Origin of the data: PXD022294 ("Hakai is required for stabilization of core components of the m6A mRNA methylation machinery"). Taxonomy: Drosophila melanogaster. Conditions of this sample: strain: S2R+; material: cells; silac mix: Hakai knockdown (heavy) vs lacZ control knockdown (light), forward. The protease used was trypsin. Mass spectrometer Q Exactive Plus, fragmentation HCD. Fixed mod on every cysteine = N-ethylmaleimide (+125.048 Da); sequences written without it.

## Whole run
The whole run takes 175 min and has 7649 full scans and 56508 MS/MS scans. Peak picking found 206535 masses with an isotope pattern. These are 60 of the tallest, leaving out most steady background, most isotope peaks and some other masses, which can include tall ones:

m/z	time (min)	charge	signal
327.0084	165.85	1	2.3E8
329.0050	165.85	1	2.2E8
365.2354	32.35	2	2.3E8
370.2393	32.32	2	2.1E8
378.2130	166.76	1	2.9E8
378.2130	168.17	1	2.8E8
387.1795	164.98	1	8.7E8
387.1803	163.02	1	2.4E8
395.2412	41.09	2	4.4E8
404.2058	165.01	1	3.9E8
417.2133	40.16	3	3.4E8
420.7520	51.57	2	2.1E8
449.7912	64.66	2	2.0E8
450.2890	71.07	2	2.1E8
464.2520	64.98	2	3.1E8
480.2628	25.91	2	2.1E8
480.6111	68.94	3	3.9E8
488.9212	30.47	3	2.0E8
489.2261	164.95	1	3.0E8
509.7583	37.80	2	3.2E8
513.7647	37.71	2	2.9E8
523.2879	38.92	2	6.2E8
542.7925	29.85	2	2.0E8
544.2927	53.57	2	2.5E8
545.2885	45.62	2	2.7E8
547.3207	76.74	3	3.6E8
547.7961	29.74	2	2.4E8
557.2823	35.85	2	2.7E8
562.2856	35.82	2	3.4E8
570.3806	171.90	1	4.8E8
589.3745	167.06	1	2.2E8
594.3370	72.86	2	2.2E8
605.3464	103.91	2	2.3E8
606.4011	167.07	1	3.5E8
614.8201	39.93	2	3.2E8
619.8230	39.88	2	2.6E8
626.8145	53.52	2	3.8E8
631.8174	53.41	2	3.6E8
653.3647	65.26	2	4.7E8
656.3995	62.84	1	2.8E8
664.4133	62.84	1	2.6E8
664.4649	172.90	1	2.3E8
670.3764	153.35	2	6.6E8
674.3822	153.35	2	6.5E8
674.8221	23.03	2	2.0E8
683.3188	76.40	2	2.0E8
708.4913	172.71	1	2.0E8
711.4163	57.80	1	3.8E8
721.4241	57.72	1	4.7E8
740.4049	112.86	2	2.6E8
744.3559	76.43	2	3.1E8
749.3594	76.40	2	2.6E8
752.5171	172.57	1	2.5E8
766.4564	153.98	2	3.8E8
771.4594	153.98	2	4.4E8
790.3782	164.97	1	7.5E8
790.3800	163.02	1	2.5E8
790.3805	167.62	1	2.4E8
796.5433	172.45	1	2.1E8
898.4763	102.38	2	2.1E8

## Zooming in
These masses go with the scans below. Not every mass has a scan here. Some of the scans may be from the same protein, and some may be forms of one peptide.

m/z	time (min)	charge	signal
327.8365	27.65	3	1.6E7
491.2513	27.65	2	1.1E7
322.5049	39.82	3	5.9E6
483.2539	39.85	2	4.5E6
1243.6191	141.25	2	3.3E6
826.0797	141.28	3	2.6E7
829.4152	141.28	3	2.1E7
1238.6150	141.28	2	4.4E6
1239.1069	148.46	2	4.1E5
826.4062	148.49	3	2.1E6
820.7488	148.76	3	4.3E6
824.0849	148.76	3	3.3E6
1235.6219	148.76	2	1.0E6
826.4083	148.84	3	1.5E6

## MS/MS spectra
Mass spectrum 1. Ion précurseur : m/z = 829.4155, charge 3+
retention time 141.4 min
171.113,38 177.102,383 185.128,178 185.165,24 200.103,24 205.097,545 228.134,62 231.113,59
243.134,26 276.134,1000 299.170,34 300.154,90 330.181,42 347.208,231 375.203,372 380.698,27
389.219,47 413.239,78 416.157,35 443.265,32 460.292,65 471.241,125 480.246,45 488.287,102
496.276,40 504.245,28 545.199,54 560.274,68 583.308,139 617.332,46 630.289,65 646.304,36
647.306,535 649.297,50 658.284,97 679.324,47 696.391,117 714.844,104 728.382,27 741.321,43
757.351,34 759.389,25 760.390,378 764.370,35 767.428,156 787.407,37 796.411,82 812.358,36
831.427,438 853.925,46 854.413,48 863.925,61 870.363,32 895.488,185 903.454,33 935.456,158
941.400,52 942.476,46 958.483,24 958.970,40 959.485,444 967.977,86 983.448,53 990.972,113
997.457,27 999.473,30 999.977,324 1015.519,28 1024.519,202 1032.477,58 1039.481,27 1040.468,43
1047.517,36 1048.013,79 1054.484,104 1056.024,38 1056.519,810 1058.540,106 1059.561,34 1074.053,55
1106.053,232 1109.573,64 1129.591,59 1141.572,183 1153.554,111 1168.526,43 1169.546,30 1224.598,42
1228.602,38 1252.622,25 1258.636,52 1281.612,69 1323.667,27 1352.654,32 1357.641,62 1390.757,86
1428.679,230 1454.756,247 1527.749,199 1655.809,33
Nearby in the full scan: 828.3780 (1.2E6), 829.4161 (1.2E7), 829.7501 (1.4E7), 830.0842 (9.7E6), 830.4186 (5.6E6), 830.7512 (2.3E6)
Interpreted peaks:
185.128,y1+ +R[Label:13C(6)15N(4)]
300.154,y2+ +D
413.239,y3+ +L
560.274,y4+ +M[Oxidation]
647.306,y5+ +S
760.390,y6+ +I
380.698,y6++
831.427,y7+ +A
959.485,y8+ +Q
480.246,y8++
1129.591,y10+ +AV
1258.636,y11+ +E
1454.756,y13+ +PV
796.411,y14++ +H
853.925,y15++ +D
935.456,y16++ +Y
999.977,y17++ +E
1056.519,y18++ +I
1106.053,y19++ +V
1141.572,y20++ +A
205.097,b2+ +GF
276.134,b3+ +A
375.203,b4+ +V
488.287,b5+ +I
617.332,b6+ +E
1032.477,b9+ +YDH
1228.602,b11+ +PV
1357.641,b12+ +E
679.324,b12++
1428.679,b13+ +A
714.844,b13++
1527.749,b14+ +V
1655.809,b15+ +Q
863.925,b16++ +A
496.276,y4-CH4SO+
583.308,y5-CH4SO+
696.391,y6-CH4SO+
767.428,y7-CH4SO+
895.488,y8-CH4SO+
471.241,y8-H2O++
1390.757,y13-CH4SO+
787.407,y14-H2O++
903.454,y16-CH4SO++
967.977,y17-CH4SO++
990.972,y17-H2O++
1024.519,y18-CH4SO++
1047.517,y18-H2O++
1048.013,y18-NH3++
1074.053,y19-CH4SO++
1109.573,y20-CH4SO++
177.102,a2+
347.208,a4+
460.292,a5+
171.113,int. AV
200.103,int. QA
228.134,int. VQ
243.134,int. IE
299.170,int. AVQ
416.157,int. YDH
545.199,int. EYDH
Match: GFAVIEYDHPVEAVQAISM[Oxidation]LDR[Label:13C(6)15N(4)]
Confidence in the match: 0.99

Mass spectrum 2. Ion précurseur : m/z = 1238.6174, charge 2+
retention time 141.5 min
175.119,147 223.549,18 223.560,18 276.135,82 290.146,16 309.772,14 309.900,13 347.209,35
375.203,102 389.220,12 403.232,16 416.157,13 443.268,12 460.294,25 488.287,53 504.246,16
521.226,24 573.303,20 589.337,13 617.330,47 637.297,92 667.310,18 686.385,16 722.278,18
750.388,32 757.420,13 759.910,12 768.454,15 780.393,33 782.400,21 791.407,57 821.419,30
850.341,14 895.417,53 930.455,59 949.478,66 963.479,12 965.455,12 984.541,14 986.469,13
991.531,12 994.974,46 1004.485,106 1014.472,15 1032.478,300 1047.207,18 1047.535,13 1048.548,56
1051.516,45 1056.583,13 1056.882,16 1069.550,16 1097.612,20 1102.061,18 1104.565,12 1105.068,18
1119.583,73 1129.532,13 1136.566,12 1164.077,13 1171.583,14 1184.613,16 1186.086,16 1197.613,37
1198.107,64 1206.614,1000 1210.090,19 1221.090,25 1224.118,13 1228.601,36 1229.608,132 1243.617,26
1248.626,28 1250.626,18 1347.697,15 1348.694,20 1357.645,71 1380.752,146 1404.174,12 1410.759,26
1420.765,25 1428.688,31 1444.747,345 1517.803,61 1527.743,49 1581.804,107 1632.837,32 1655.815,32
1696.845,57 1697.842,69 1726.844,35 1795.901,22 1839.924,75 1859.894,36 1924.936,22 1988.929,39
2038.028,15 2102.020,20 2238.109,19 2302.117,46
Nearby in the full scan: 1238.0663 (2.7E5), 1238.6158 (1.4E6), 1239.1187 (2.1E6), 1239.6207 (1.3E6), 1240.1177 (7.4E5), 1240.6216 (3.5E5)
Compared with scan 1, this peptide measures about 10.00 Da lighter. The peaks in common include scan 1's b5+, b6+, b9+, b11+, b12+, b13+, b14+ and b15+. Shifted by that mass: scan 1's y1+ to 175.119, y2+ to 290.146, y3+ to 403.232, y5+ to 637.297, y6+ to 750.388.
Interpreted peaks:
175.119,y1+ +R
290.146,y2+ +D
403.232,y3+ +L
637.297,y5+ +SM[Oxidation]
750.388,y6+ +I
821.419,y7+ +A
949.478,y8+ +Q
1048.548,y9+ +V
1119.583,y10+ +A
1248.626,y11+ +E
1347.697,y12+ +V
1444.747,y13+ +P
1581.804,y14+ +H
791.407,y14++
1696.845,y15+ +D
1859.894,y16+ +Y
930.455,y16++
1988.929,y17+ +E
994.974,y17++
2102.020,y18+ +I
1051.516,y18++
1136.566,y20++ +AV
276.135,b3+ +GFA
375.203,b4+ +V
488.287,b5+ +I
617.330,b6+ +E
780.393,b7+ +Y
895.417,b8+ +D
1032.478,b9+ +H
1129.532,b10+ +P
1228.601,b11+ +V
1357.645,b12+ +E
1428.688,b13+ +A
1527.743,b14+ +V
1655.815,b15+ +Q
1726.844,b16+ +A
1839.924,b17+ +I
2302.117,b21+
573.303,y5-CH4SO+
686.385,y6-CH4SO+
757.420,y7-CH4SO+
1380.752,y13-CH4SO+
1517.803,y14-CH4SO+
782.400,y14-H2O++
1632.837,y15-CH4SO+
1795.901,y16-CH4SO+
1924.936,y17-CH4SO+
986.469,y17-NH3++
2038.028,y18-CH4SO+
1104.565,y20-CH4SO++
1014.472,b9-H2O+
2238.109,b21-CH4SO+
347.209,a4+
460.294,a5+
589.337,a6+
1004.485,a9+
1206.614,precursor-CH4SO++
1229.608,precursor-H2O++
416.157,int. YDH
521.226,int. IEYD
1105.068,y20-CH4SO++ isotope
1348.694,y12+ isotope
1697.842,y15+ isotope
Match: GFAVIEYDHPVEAVQAISM[Oxidation]LDR
Confidence in the match: 0.99

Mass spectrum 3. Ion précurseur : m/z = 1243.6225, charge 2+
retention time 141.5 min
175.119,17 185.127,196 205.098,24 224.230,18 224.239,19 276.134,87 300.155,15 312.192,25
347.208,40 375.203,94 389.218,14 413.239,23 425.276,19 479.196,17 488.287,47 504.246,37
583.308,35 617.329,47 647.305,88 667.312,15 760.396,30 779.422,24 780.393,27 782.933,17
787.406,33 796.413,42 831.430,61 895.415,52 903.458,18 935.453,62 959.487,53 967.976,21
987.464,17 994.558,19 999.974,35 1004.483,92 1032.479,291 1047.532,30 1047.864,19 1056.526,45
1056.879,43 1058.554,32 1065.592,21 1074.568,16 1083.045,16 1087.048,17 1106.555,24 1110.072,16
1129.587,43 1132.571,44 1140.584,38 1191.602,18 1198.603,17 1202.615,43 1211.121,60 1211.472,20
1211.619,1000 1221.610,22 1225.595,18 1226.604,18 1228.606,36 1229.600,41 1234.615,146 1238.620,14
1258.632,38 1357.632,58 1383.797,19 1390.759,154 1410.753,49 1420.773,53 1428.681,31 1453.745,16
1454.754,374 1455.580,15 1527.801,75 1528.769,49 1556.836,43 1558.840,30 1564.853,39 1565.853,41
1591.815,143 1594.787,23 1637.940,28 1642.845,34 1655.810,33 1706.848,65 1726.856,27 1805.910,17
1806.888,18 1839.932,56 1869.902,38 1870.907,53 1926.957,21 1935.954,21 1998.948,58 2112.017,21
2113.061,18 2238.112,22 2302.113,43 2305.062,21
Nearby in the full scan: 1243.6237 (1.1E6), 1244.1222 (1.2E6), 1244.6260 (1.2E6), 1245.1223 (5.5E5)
Same neutral mass as scan 1, at another charge and at about the same time. The peaks in common include that scan's y8+, y10+, y11+, y13+, y14++, y16++, y17++ and y18++.
Interpreted peaks:
185.127,y1+ +R[Label:13C(6)15N(4)]
300.155,y2+ +D
413.239,y3+ +L
647.305,y5+ +SM[Oxidation]
760.396,y6+ +I
831.430,y7+ +A
959.487,y8+ +Q
1058.554,y9+ +V
1129.587,y10+ +A
1258.632,y11+ +E
1454.754,y13+ +PV
1591.815,y14+ +H
796.413,y14++
1706.848,y15+ +D
1869.902,y16+ +Y
935.453,y16++
1998.948,y17+ +E
999.974,y17++
2112.017,y18+ +I
1056.526,y18++
205.098,b2+ +GF
276.134,b3+ +A
375.203,b4+ +V
488.287,b5+ +I
617.329,b6+ +E
780.393,b7+ +Y
895.415,b8+ +D
1032.479,b9+ +H
1228.606,b11+ +PV
1357.632,b12+ +E
1428.681,b13+ +A
1655.810,b15+ +VQ
1726.856,b16+ +A
1839.932,b17+ +I
1926.957,b18+ +S
2302.113,b21+ +M[Oxidation]LD
583.308,y5-CH4SO+
994.558,y9-CH4SO+
1065.592,y10-CH4SO+
1390.759,y13-CH4SO+
787.406,y14-H2O++
1642.845,y15-CH4SO+
1805.910,y16-CH4SO+
903.458,y16-CH4SO++
967.976,y17-CH4SO++
1132.571,y20-H2O++
2238.112,b21-CH4SO+
347.208,a4+
1004.483,a9+
1211.619,precursor-CH4SO++
1234.615,precursor-H2O++
1229.600,b11+ isotope
1870.907,y16+ isotope
Match: GFAVIEYDHPVEAVQAISM[Oxidation]LDR[Label:13C(6)15N(4)]
Confidence in the match: 0.99

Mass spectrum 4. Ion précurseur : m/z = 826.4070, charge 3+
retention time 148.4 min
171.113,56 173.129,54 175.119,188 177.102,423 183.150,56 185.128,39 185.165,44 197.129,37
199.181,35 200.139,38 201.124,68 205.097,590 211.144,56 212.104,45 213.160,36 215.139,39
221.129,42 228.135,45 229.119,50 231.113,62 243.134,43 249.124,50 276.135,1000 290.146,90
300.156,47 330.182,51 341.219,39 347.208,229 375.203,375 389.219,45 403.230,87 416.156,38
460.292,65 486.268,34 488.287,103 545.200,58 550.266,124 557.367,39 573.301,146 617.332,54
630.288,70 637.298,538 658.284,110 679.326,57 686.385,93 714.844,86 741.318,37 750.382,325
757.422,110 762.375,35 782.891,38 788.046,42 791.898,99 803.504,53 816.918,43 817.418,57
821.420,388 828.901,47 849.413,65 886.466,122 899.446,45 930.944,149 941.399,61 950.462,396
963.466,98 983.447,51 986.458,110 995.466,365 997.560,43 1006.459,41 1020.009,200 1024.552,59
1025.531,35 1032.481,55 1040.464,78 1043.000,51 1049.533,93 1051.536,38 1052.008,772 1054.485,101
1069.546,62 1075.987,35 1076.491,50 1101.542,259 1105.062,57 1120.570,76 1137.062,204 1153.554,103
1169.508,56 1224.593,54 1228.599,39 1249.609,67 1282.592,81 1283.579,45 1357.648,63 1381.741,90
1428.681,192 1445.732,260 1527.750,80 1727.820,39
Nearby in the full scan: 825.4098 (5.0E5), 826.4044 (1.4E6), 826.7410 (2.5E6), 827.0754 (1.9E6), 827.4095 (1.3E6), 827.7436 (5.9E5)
Relative to scan 2, the neutral mass is about 0.98 Da heavier. Recurring here: scan 2's b13+, b14+, y1+, y2+, y3+, y5+, y6+ and y7+. Moved by the same mass: scan 2's b16+ to 1727.820, y8+ to 950.462, y9+ to 1049.533, y10+ to 1120.570, y11+ to 1249.609.
Interpreted peaks:
175.119,y1+ +R
290.146,y2+ +D
403.230,y3+ +L
550.266,y4+ +M[Oxidation]
637.298,y5+ +S
750.382,y6+ +I
821.420,y7+ +A
950.462,y8+ +Q[Deamidated]
1049.533,y9+ +V
1120.570,y10+ +A
1249.609,y11+ +E
1445.732,y13+ +PV
791.898,y14++ +H
849.413,y15++ +D
930.944,y16++ +Y
995.466,y17++ +E
1052.008,y18++ +I
1101.542,y19++ +V
1137.062,y20++ +A
205.097,b2+ +GF
276.135,b3+ +A
375.203,b4+ +V
488.287,b5+ +I
617.332,b6+ +E
1032.481,b9+ +YDH
1228.599,b11+ +PV
1357.648,b12+ +E
679.326,b12++
1428.681,b13+ +A
714.844,b13++
1527.750,b14+ +V
828.901,b15++ +Q[Deamidated]
1727.820,b16+ +A
486.268,y4-CH4SO+
573.301,y5-CH4SO+
686.385,y6-CH4SO+
757.422,y7-CH4SO+
886.466,y8-CH4SO+
1381.741,y13-CH4SO+
782.891,y14-H2O++
817.418,y15-CH4SO++
963.466,y17-CH4SO++
986.458,y17-H2O++
1020.009,y18-CH4SO++
1043.000,y18-H2O++
1069.546,y19-CH4SO++
1105.062,y20-CH4SO++
177.102,a2+
347.208,a4+
460.292,a5+
171.113,int. AV
173.129,int. IS-CO
185.128,int. AI
185.165,int. VI-CO
197.129,int. PV
201.124,int. IS
213.160,int. VI
215.139,int. IE-CO
229.119,int. VE
243.134,int. IE
300.156,int. VEA
416.156,int. YDH
545.200,int. EYDH
Match: GFAVIEYDHPVEAVQ[Deamidated]AISM[Oxidation]LDR
Confidence in the match: 0.99

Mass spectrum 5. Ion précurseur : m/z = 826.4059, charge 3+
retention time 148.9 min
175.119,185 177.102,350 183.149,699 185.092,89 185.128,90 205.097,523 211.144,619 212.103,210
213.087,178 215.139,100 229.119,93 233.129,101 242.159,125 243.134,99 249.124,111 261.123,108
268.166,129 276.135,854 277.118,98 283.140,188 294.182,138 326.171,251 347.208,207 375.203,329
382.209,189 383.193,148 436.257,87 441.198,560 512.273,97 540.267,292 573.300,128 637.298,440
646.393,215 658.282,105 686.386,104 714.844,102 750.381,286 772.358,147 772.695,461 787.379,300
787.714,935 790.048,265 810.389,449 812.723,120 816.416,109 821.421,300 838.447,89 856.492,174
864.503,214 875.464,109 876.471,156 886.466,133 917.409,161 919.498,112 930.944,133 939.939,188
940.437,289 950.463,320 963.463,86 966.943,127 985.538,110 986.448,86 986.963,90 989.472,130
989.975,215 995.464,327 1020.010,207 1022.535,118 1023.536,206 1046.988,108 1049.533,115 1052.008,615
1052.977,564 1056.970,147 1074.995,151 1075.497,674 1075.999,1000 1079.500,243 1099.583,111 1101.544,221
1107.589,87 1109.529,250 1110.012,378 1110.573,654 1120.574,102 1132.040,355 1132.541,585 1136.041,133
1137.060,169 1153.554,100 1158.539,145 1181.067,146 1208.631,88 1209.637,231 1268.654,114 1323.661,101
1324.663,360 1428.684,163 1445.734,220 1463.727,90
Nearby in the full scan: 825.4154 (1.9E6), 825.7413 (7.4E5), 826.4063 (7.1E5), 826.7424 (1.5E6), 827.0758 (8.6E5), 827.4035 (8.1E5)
The same precursor as scan 4 and at about the same time. Recurring here: scan 4's y9+, y10+, y13+, y16++, y17++, y18++, y19++ and y20++.
Interpreted peaks:
175.119,y1+ +R
637.298,y5+
750.381,y6+ +I
821.421,y7+ +A
950.463,y8+ +Q[Deamidated]
1049.533,y9+ +V
1120.574,y10+ +A
1445.734,y13+ +PVE
930.944,y16++ +YDH
995.464,y17++ +E
1052.008,y18++ +I
1101.544,y19++ +V
1137.060,y20++ +A
205.097,b2+ +GF
276.135,b3+ +A
375.203,b4+ +V
1428.684,b13+
714.844,b13++
573.300,y5-CH4SO+
686.386,y6-CH4SO+
886.466,y8-CH4SO+
985.538,y9-CH4SO+
963.463,y17-CH4SO++
1020.010,y18-CH4SO++
177.102,a2+
347.208,a4+
326.171,int. PVE
Match: GFAVIEYDHPVEAVQ[Deamidated]AISM[Oxidation]LDR
Confidence in the match: 0.99

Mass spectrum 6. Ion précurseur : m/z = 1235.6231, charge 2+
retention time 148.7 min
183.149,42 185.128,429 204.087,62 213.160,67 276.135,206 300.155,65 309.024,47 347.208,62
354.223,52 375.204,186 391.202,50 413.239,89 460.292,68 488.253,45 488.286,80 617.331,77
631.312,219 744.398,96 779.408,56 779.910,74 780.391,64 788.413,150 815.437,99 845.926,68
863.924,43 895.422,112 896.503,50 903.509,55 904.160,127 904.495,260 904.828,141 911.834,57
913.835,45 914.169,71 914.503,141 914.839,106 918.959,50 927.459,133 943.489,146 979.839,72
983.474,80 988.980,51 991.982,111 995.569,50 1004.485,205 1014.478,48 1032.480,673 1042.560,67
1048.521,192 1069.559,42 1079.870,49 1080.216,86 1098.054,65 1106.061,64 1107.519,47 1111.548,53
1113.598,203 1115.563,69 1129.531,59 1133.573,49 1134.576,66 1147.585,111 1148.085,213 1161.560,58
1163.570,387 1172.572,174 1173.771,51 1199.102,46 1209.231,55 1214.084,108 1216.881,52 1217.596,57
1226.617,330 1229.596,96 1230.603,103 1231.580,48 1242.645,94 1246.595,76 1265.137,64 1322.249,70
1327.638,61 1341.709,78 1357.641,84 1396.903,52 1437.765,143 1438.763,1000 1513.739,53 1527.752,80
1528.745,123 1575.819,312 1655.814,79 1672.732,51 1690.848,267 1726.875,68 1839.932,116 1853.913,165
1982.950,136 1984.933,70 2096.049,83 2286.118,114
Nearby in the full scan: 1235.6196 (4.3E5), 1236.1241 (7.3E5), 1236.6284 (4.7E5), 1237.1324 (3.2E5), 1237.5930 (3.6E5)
Relative to scan 1, this peptide measures about 15.99 Da lighter. Shared peaks include scan 1's b9+, b12+, b14+, b15+, b16++, y1+, y2+ and y3+. Moved by the same mass: that scan's y5+ to 631.312, y6+ to 744.398, y7+ to 815.437, y8+ to 943.489, y10+ to 1113.598.
Interpreted peaks:
185.128,y1+ +R[Label:13C(6)15N(4)]
300.155,y2+ +D
413.239,y3+ +L
631.312,y5+ +SM
744.398,y6+ +I
815.437,y7+ +A
943.489,y8+ +Q
1042.560,y9+ +V
1113.598,y10+ +A
1242.645,y11+ +E
1341.709,y12+ +V
1438.763,y13+ +P
1575.819,y14+ +H
788.413,y14++
1690.848,y15+ +D
845.926,y15++
1853.913,y16+ +Y
927.459,y16++
1982.950,y17+ +E
991.982,y17++
2096.049,y18+ +I
1048.521,y18++
1098.054,y19++ +V
1133.573,y20++ +A
276.135,b3+ +GFA
375.204,b4+ +V
488.286,b5+ +I
617.331,b6+ +E
780.391,b7+ +Y
895.422,b8+ +D
1032.480,b9+ +H
1129.531,b10+ +P
1357.641,b12+ +VE
1527.752,b14+ +AV
1655.814,b15+ +Q
863.924,b16++ +A
1839.932,b17+ +I
2286.118,b21+
779.408,y14-H2O++
779.910,y14-NH3++
983.474,y17-NH3++
1014.478,b9-H2O+
347.208,a4+
460.292,a5+
1004.485,a9+
1226.617,precursor-H2O++
213.160,int. VI
1528.745,b14+ isotope
Match: GFAVIEYDHPVEAVQAISMLDR[Label:13C(6)15N(4)]
Confidence in the match: 0.99

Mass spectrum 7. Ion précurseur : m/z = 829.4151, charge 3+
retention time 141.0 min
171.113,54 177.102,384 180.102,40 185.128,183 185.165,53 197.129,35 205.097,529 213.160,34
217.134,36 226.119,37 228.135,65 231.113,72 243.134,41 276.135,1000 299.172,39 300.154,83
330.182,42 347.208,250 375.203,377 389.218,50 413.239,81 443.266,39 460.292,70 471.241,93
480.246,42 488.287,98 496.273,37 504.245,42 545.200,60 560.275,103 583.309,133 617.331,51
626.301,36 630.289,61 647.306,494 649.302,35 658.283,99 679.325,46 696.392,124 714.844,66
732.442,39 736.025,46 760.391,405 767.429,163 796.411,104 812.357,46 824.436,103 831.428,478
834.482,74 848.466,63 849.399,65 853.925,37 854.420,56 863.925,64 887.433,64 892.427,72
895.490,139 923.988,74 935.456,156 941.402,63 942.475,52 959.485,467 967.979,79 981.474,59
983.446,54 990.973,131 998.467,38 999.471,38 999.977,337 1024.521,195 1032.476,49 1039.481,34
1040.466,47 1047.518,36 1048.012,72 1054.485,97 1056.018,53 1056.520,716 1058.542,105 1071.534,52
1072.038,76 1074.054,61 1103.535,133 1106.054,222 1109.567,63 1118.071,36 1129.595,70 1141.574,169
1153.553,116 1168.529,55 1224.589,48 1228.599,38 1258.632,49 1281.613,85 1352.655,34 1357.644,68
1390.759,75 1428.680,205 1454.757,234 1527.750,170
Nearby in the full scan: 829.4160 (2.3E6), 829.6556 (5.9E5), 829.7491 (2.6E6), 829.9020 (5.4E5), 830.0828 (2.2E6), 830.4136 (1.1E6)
Same precursor as scan 1 and at about the same time. Recurring here: that scan's y13+, y14++, y15++, y16++, y17++, y18++, y19++ and y20++.
Interpreted peaks:
185.128,y1+ +R[Label:13C(6)15N(4)]
300.154,y2+ +D
413.239,y3+ +L
560.275,y4+ +M[Oxidation]
647.306,y5+ +S
760.391,y6+ +I
831.428,y7+ +A
959.485,y8+ +Q
480.246,y8++
1129.595,y10+ +AV
1258.632,y11+ +E
1454.757,y13+ +PV
796.411,y14++ +H
853.925,y15++ +D
935.456,y16++ +Y
999.977,y17++ +E
1056.520,y18++ +I
1106.054,y19++ +V
1141.574,y20++ +A
205.097,b2+ +GF
276.135,b3+ +A
375.203,b4+ +V
488.287,b5+ +I
617.331,b6+ +E
1032.476,b9+ +YDH
1228.599,b11+ +PV
1357.644,b12+ +E
679.325,b12++
1428.680,b13+ +A
714.844,b13++
1527.750,b14+ +V
863.925,b16++ +QA
496.273,y4-CH4SO+
583.309,y5-CH4SO+
696.392,y6-CH4SO+
767.429,y7-CH4SO+
895.490,y8-CH4SO+
471.241,y8-H2O++
1390.759,y13-CH4SO+
967.979,y17-CH4SO++
990.973,y17-H2O++
1024.521,y18-CH4SO++
1047.518,y18-H2O++
1048.012,y18-NH3++
1074.054,y19-CH4SO++
1109.567,y20-CH4SO++
177.102,a2+
347.208,a4+
460.292,a5+
171.113,int. AV
185.165,int. VI-CO
197.129,int. PV
213.160,int. VI
228.135,int. VQ
243.134,int. IE
299.172,int. AVQ
545.200,int. EYDH
854.420,y15++ isotope
Match: GFAVIEYDHPVEAVQAISM[Oxidation]LDR[Label:13C(6)15N(4)]
Confidence in the match: 0.99

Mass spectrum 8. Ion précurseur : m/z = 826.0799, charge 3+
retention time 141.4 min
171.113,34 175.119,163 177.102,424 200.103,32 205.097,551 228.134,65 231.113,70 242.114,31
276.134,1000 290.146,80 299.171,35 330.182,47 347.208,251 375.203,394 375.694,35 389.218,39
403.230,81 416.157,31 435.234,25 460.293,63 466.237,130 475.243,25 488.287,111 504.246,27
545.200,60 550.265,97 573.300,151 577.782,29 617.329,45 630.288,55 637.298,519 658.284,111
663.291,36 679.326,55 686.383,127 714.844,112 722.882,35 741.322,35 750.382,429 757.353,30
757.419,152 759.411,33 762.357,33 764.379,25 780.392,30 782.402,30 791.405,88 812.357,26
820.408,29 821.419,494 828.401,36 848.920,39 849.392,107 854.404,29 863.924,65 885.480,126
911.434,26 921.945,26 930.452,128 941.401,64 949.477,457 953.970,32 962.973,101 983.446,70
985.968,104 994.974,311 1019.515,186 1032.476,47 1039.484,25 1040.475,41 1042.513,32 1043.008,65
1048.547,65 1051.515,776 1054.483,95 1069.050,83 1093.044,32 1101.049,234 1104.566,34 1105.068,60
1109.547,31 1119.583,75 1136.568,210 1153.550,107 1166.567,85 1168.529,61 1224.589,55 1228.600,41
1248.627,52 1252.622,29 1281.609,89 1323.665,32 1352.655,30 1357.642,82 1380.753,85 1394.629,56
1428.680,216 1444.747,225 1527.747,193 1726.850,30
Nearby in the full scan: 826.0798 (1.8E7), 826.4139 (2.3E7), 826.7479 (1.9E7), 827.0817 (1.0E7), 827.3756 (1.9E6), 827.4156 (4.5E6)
The same neutral mass as scan 2, at another charge and at about the same time. The peaks in common include scan 2's y10+, y11+, y13+, y14++, y16++, y17++, y18++ and y20++.
Interpreted peaks:
175.119,y1+ +R
290.146,y2+ +D
403.230,y3+ +L
550.265,y4+ +M[Oxidation]
637.298,y5+ +S
750.382,y6+ +I
375.694,y6++
821.419,y7+ +A
949.477,y8+ +Q
475.243,y8++
1048.547,y9+ +V
1119.583,y10+ +A
1248.627,y11+ +E
1444.747,y13+ +PV
722.882,y13++
791.405,y14++ +H
848.920,y15++ +D
930.452,y16++ +Y
994.974,y17++ +E
1051.515,y18++ +I
1101.049,y19++ +V
1136.568,y20++ +A
205.097,b2+ +GF
276.134,b3+ +A
375.203,b4+ +V
488.287,b5+ +I
617.329,b6+ +E
780.392,b7+ +Y
1032.476,b9+ +DH
1228.600,b11+ +PV
1357.642,b12+ +E
679.326,b12++
1428.680,b13+ +A
714.844,b13++
1527.747,b14+ +V
764.379,b14++
828.401,b15++ +Q
1726.850,b16+ +A
863.924,b16++
573.300,y5-CH4SO+
686.383,y6-CH4SO+
757.419,y7-CH4SO+
885.480,y8-CH4SO+
466.237,y8-H2O++
1380.753,y13-CH4SO+
759.411,y14-CH4SO++
782.402,y14-H2O++
921.945,y16-NH3++
962.973,y17-CH4SO++
985.968,y17-H2O++
1019.515,y18-CH4SO++
1042.513,y18-H2O++
1043.008,y18-NH3++
1069.050,y19-CH4SO++
1104.566,y20-CH4SO++
177.102,a2+
347.208,a4+
460.293,a5+
820.408,precursor-NH3+++
171.113,int. AV
200.103,int. QA
228.134,int. VQ
299.171,int. AVQ
416.157,int. YDH
545.200,int. EYDH
1105.068,y20-CH4SO++ isotope
Match: GFAVIEYDHPVEAVQAISM[Oxidation]LDR
Confidence in the match: 0.99

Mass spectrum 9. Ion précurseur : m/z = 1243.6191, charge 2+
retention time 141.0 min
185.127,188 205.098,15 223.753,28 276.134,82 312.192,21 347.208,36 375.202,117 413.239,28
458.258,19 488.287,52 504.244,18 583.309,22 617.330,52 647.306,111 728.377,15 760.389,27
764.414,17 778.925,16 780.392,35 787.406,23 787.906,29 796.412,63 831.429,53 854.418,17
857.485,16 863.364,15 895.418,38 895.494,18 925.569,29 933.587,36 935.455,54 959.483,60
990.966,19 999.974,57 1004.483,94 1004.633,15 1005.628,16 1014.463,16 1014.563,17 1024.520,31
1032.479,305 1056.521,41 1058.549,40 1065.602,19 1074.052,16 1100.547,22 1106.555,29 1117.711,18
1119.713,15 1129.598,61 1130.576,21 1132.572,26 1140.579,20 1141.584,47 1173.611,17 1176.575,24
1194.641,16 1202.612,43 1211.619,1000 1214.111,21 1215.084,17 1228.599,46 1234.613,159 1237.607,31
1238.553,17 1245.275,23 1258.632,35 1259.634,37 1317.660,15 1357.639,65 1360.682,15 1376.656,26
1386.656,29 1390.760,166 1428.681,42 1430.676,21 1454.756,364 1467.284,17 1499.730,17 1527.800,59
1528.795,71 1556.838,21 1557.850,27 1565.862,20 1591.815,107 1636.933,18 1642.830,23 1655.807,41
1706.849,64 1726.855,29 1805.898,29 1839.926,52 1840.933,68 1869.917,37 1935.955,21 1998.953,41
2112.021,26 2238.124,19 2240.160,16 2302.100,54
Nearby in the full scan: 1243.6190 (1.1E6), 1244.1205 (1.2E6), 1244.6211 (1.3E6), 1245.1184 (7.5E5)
The same neutral mass as scan 7, at another charge and at about the same time. Shared peaks include scan 7's y10+, y11+, y13+, y14++, y16++, y17++, y18++ and y20++.
Interpreted peaks:
185.127,y1+ +R[Label:13C(6)15N(4)]
413.239,y3+ +LD
647.306,y5+ +SM[Oxidation]
760.389,y6+ +I
831.429,y7+ +A
959.483,y8+ +Q
1058.549,y9+ +V
1129.598,y10+ +A
1258.632,y11+ +E
1454.756,y13+ +PV
1591.815,y14+ +H
796.412,y14++
1706.849,y15+ +D
1869.917,y16+ +Y
935.455,y16++
1998.953,y17+ +E
999.974,y17++
2112.021,y18+ +I
1056.521,y18++
1141.584,y20++ +AV
205.098,b2+ +GF
276.134,b3+ +A
375.202,b4+ +V
488.287,b5+ +I
617.330,b6+ +E
780.392,b7+ +Y
895.418,b8+ +D
1032.479,b9+ +H
1228.599,b11+ +PV
1357.639,b12+ +E
1428.681,b13+ +A
1655.807,b15+ +VQ
1726.855,b16+ +A
1839.926,b17+ +I
2302.100,b21+
583.309,y5-CH4SO+
1194.641,y11-CH4SO+
1390.760,y13-CH4SO+
764.414,y14-CH4SO++
787.406,y14-H2O++
787.906,y14-NH3++
1805.898,y16-CH4SO+
990.966,y17-H2O++
1024.520,y18-CH4SO++
1132.572,y20-H2O++
1014.463,b9-H2O+
347.208,a4+
1004.483,a9+
1211.619,precursor-CH4SO++
1234.613,precursor-H2O++
1259.634,y11+ isotope
1840.933,b17+ isotope
Match: GFAVIEYDHPVEAVQAISM[Oxidation]LDR[Label:13C(6)15N(4)]
Confidence in the match: 0.99

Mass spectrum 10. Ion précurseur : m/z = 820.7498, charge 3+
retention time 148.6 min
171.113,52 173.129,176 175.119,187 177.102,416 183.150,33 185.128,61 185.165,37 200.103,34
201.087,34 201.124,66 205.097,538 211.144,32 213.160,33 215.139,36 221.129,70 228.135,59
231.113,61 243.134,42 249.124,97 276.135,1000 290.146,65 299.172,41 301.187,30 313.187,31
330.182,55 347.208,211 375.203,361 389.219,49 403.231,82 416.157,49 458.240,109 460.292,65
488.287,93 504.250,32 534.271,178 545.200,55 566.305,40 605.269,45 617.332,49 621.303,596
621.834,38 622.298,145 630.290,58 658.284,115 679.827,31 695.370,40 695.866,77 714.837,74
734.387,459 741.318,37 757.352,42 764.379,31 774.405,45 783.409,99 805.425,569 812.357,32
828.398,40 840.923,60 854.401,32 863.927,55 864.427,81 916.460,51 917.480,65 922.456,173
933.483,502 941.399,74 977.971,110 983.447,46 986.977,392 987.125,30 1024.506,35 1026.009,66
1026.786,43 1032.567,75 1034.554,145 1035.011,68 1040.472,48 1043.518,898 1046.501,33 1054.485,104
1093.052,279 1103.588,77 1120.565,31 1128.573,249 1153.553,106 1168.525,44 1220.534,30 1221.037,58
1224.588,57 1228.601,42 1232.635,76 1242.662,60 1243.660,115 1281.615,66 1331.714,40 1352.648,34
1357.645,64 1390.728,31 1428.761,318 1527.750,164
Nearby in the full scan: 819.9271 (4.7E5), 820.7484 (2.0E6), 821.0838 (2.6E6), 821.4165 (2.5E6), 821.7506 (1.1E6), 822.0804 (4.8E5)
Against scan 6, this peptide measures about 10.00 Da lighter. Recurring here: that scan's b3+, b4+, b5+, b6+, b12+, b14+ and b16++. Moved by the same mass: scan 6's y1+ to 175.119, y2+ to 290.146, y3+ to 403.231, y5+ to 621.303, y6+ to 734.387.
Interpreted peaks:
175.119,y1+ +R
290.146,y2+ +D
403.231,y3+ +L
534.271,y4+ +M
621.303,y5+ +S
734.387,y6+ +I
805.425,y7+ +A
933.483,y8+ +Q
1103.588,y10+ +AV
1232.635,y11+ +E
1428.761,y13+ +PV
783.409,y14++ +H
840.923,y15++ +D
922.456,y16++ +Y
986.977,y17++ +E
1043.518,y18++ +I
1093.052,y19++ +V
1128.573,y20++ +A
205.097,b2+ +GF
276.135,b3+ +A
375.203,b4+ +V
488.287,b5+ +I
617.332,b6+ +E
1228.601,b11+
1357.645,b12+ +E
1527.750,b14+ +AV
764.379,b14++
863.927,b16++ +QA
916.460,y8-NH3+
458.240,y8-H2O++
774.405,y14-H2O++
977.971,y17-H2O++
1035.011,y18-NH3++
177.102,a2+
347.208,a4+
460.292,a5+
171.113,int. AV
173.129,int. IS-CO
185.128,int. AI
185.165,int. VI-CO
200.103,int. QA
201.087,int. EA
201.124,int. IS
213.160,int. VI
215.139,int. IE-CO
228.135,int. VQ
243.134,int. IE
299.172,int. AVQ
313.187,int. QAI
416.157,int. YDH
545.200,int. EYDH
864.427,b16++ isotope
Match: GFAVIEYDHPVEAVQAISMLDR
Confidence in the match: 0.99

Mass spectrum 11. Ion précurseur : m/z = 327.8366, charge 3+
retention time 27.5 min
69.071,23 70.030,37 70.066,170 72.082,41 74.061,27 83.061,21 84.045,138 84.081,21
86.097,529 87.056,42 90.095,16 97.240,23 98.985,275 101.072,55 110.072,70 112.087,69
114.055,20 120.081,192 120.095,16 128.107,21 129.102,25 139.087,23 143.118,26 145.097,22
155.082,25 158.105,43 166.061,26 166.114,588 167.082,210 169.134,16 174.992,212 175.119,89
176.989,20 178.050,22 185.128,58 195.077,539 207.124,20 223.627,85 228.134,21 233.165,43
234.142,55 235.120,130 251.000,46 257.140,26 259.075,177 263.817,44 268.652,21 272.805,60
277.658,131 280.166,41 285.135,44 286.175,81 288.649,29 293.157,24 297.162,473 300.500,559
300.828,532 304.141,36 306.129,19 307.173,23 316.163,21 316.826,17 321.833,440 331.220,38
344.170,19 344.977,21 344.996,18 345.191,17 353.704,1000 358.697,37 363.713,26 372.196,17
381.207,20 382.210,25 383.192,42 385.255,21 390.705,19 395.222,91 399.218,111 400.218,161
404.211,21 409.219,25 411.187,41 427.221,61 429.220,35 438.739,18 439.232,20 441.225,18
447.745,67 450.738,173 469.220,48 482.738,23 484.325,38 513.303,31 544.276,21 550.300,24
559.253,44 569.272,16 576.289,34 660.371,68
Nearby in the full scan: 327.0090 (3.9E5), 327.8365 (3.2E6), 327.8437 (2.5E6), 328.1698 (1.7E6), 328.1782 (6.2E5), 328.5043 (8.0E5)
Interpreted peaks:
175.119,y1+ +R
331.220,y2+ +R
166.114,y2++
223.627,y3++ +D
297.162,y4++ +F
353.704,y5++ +L
427.221,y6++ +M[Oxidation]
429.220,y3-NH3+
576.289,y4-NH3+
288.649,y4-NH3++
345.191,y5-NH3++
395.222,y6-CH4SO++
259.075,b2-NH3+
101.072,a1+
321.833,precursor-H2O+++
84.045,immonium Q-NH3
86.097,immonium L/I
112.087,immonium R-NH3
120.081,immonium F
Match: QM[Oxidation]LFDRR
Confidence in the match: 0.85
Not ruled out: none of these - 0.15

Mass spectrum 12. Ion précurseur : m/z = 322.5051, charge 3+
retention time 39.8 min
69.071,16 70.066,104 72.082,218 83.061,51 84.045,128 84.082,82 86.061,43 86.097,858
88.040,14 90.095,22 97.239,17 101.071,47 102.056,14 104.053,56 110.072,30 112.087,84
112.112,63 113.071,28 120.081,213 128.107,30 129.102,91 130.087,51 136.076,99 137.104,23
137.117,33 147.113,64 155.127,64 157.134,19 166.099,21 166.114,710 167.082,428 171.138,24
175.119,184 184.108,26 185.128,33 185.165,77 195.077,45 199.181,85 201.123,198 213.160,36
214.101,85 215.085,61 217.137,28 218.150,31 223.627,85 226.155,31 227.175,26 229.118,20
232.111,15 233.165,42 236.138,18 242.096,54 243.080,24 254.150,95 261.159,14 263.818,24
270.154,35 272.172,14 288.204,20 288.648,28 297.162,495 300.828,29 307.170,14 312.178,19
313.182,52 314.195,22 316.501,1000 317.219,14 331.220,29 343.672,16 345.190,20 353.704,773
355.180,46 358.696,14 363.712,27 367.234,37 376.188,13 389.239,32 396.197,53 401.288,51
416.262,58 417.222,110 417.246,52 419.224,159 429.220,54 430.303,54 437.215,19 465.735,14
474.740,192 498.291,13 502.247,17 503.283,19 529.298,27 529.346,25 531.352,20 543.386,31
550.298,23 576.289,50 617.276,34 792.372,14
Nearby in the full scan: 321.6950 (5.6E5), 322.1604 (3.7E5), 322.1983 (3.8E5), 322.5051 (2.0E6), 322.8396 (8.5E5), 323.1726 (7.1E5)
Relative to scan 11, this peptide measures about 15.99 Da lighter. Recurring here: scan 11's y1+, y2+, y2++, y3++, y4++ and y5++. Shifted by that mass, divided by the ion's charge: scan 11's y6++ to 419.224.
Interpreted peaks:
175.119,y1+ +R
331.220,y2+ +R
166.114,y2++
223.627,y3++ +D
297.162,y4++ +F
353.704,y5++ +L
236.138,y5+++
419.224,y6++ +M
396.197,b6++
314.195,y2-NH3+
429.220,y3-NH3+
576.289,y4-NH3+
288.648,y4-NH3++
242.096,b2-H2O+
243.080,b2-NH3+
355.180,b3-H2O+
502.247,b4-H2O+
617.276,b5-H2O+
101.071,a1+
232.111,a2+
316.501,precursor-H2O+++
233.165,int. LF-CO
261.159,int. LF
376.188,int. LFD
84.045,immonium Q-NH3
86.097,immonium L/I
88.040,immonium D
104.053,immonium M
112.087,immonium R-NH3
120.081,immonium F
Match: QMLFDRR
Confidence in the match: 0.98

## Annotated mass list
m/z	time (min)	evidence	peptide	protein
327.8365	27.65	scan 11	QM[Oxidation]LFDRR	rump
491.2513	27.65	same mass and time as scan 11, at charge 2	QM[Oxidation]LFDRR	rump
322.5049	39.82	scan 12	QMLFDRR	rump
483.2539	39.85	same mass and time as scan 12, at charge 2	QMLFDRR	rump
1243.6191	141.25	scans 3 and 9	GFAVIEYDHPVEAVQAISM[Oxidation]LDR[Label:13C(6)15N(4)]	rump
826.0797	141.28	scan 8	GFAVIEYDHPVEAVQAISM[Oxidation]LDR	rump
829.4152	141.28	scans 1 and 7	GFAVIEYDHPVEAVQAISM[Oxidation]LDR[Label:13C(6)15N(4)]	rump
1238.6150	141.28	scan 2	GFAVIEYDHPVEAVQAISM[Oxidation]LDR	rump
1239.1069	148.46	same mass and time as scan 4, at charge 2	GFAVIEYDHPVEAVQ[Deamidated]AISM[Oxidation]LDR	rump
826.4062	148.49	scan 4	GFAVIEYDHPVEAVQ[Deamidated]AISM[Oxidation]LDR	rump
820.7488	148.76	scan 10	GFAVIEYDHPVEAVQAISMLDR	rump
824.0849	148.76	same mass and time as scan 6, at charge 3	GFAVIEYDHPVEAVQAISMLDR[Label:13C(6)15N(4)]	rump
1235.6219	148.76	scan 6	GFAVIEYDHPVEAVQAISMLDR[Label:13C(6)15N(4)]	rump
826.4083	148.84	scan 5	GFAVIEYDHPVEAVQ[Deamidated]AISM[Oxidation]LDR	rump

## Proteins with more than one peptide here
- Scans 1, 2, 3, 4, 5, 6, 7, 8, 9, 10, 11 and 12: 2 peptides of FI21236p1 (rump, Q9VHC7). These scans cover residues 273-301 of its 632 residues.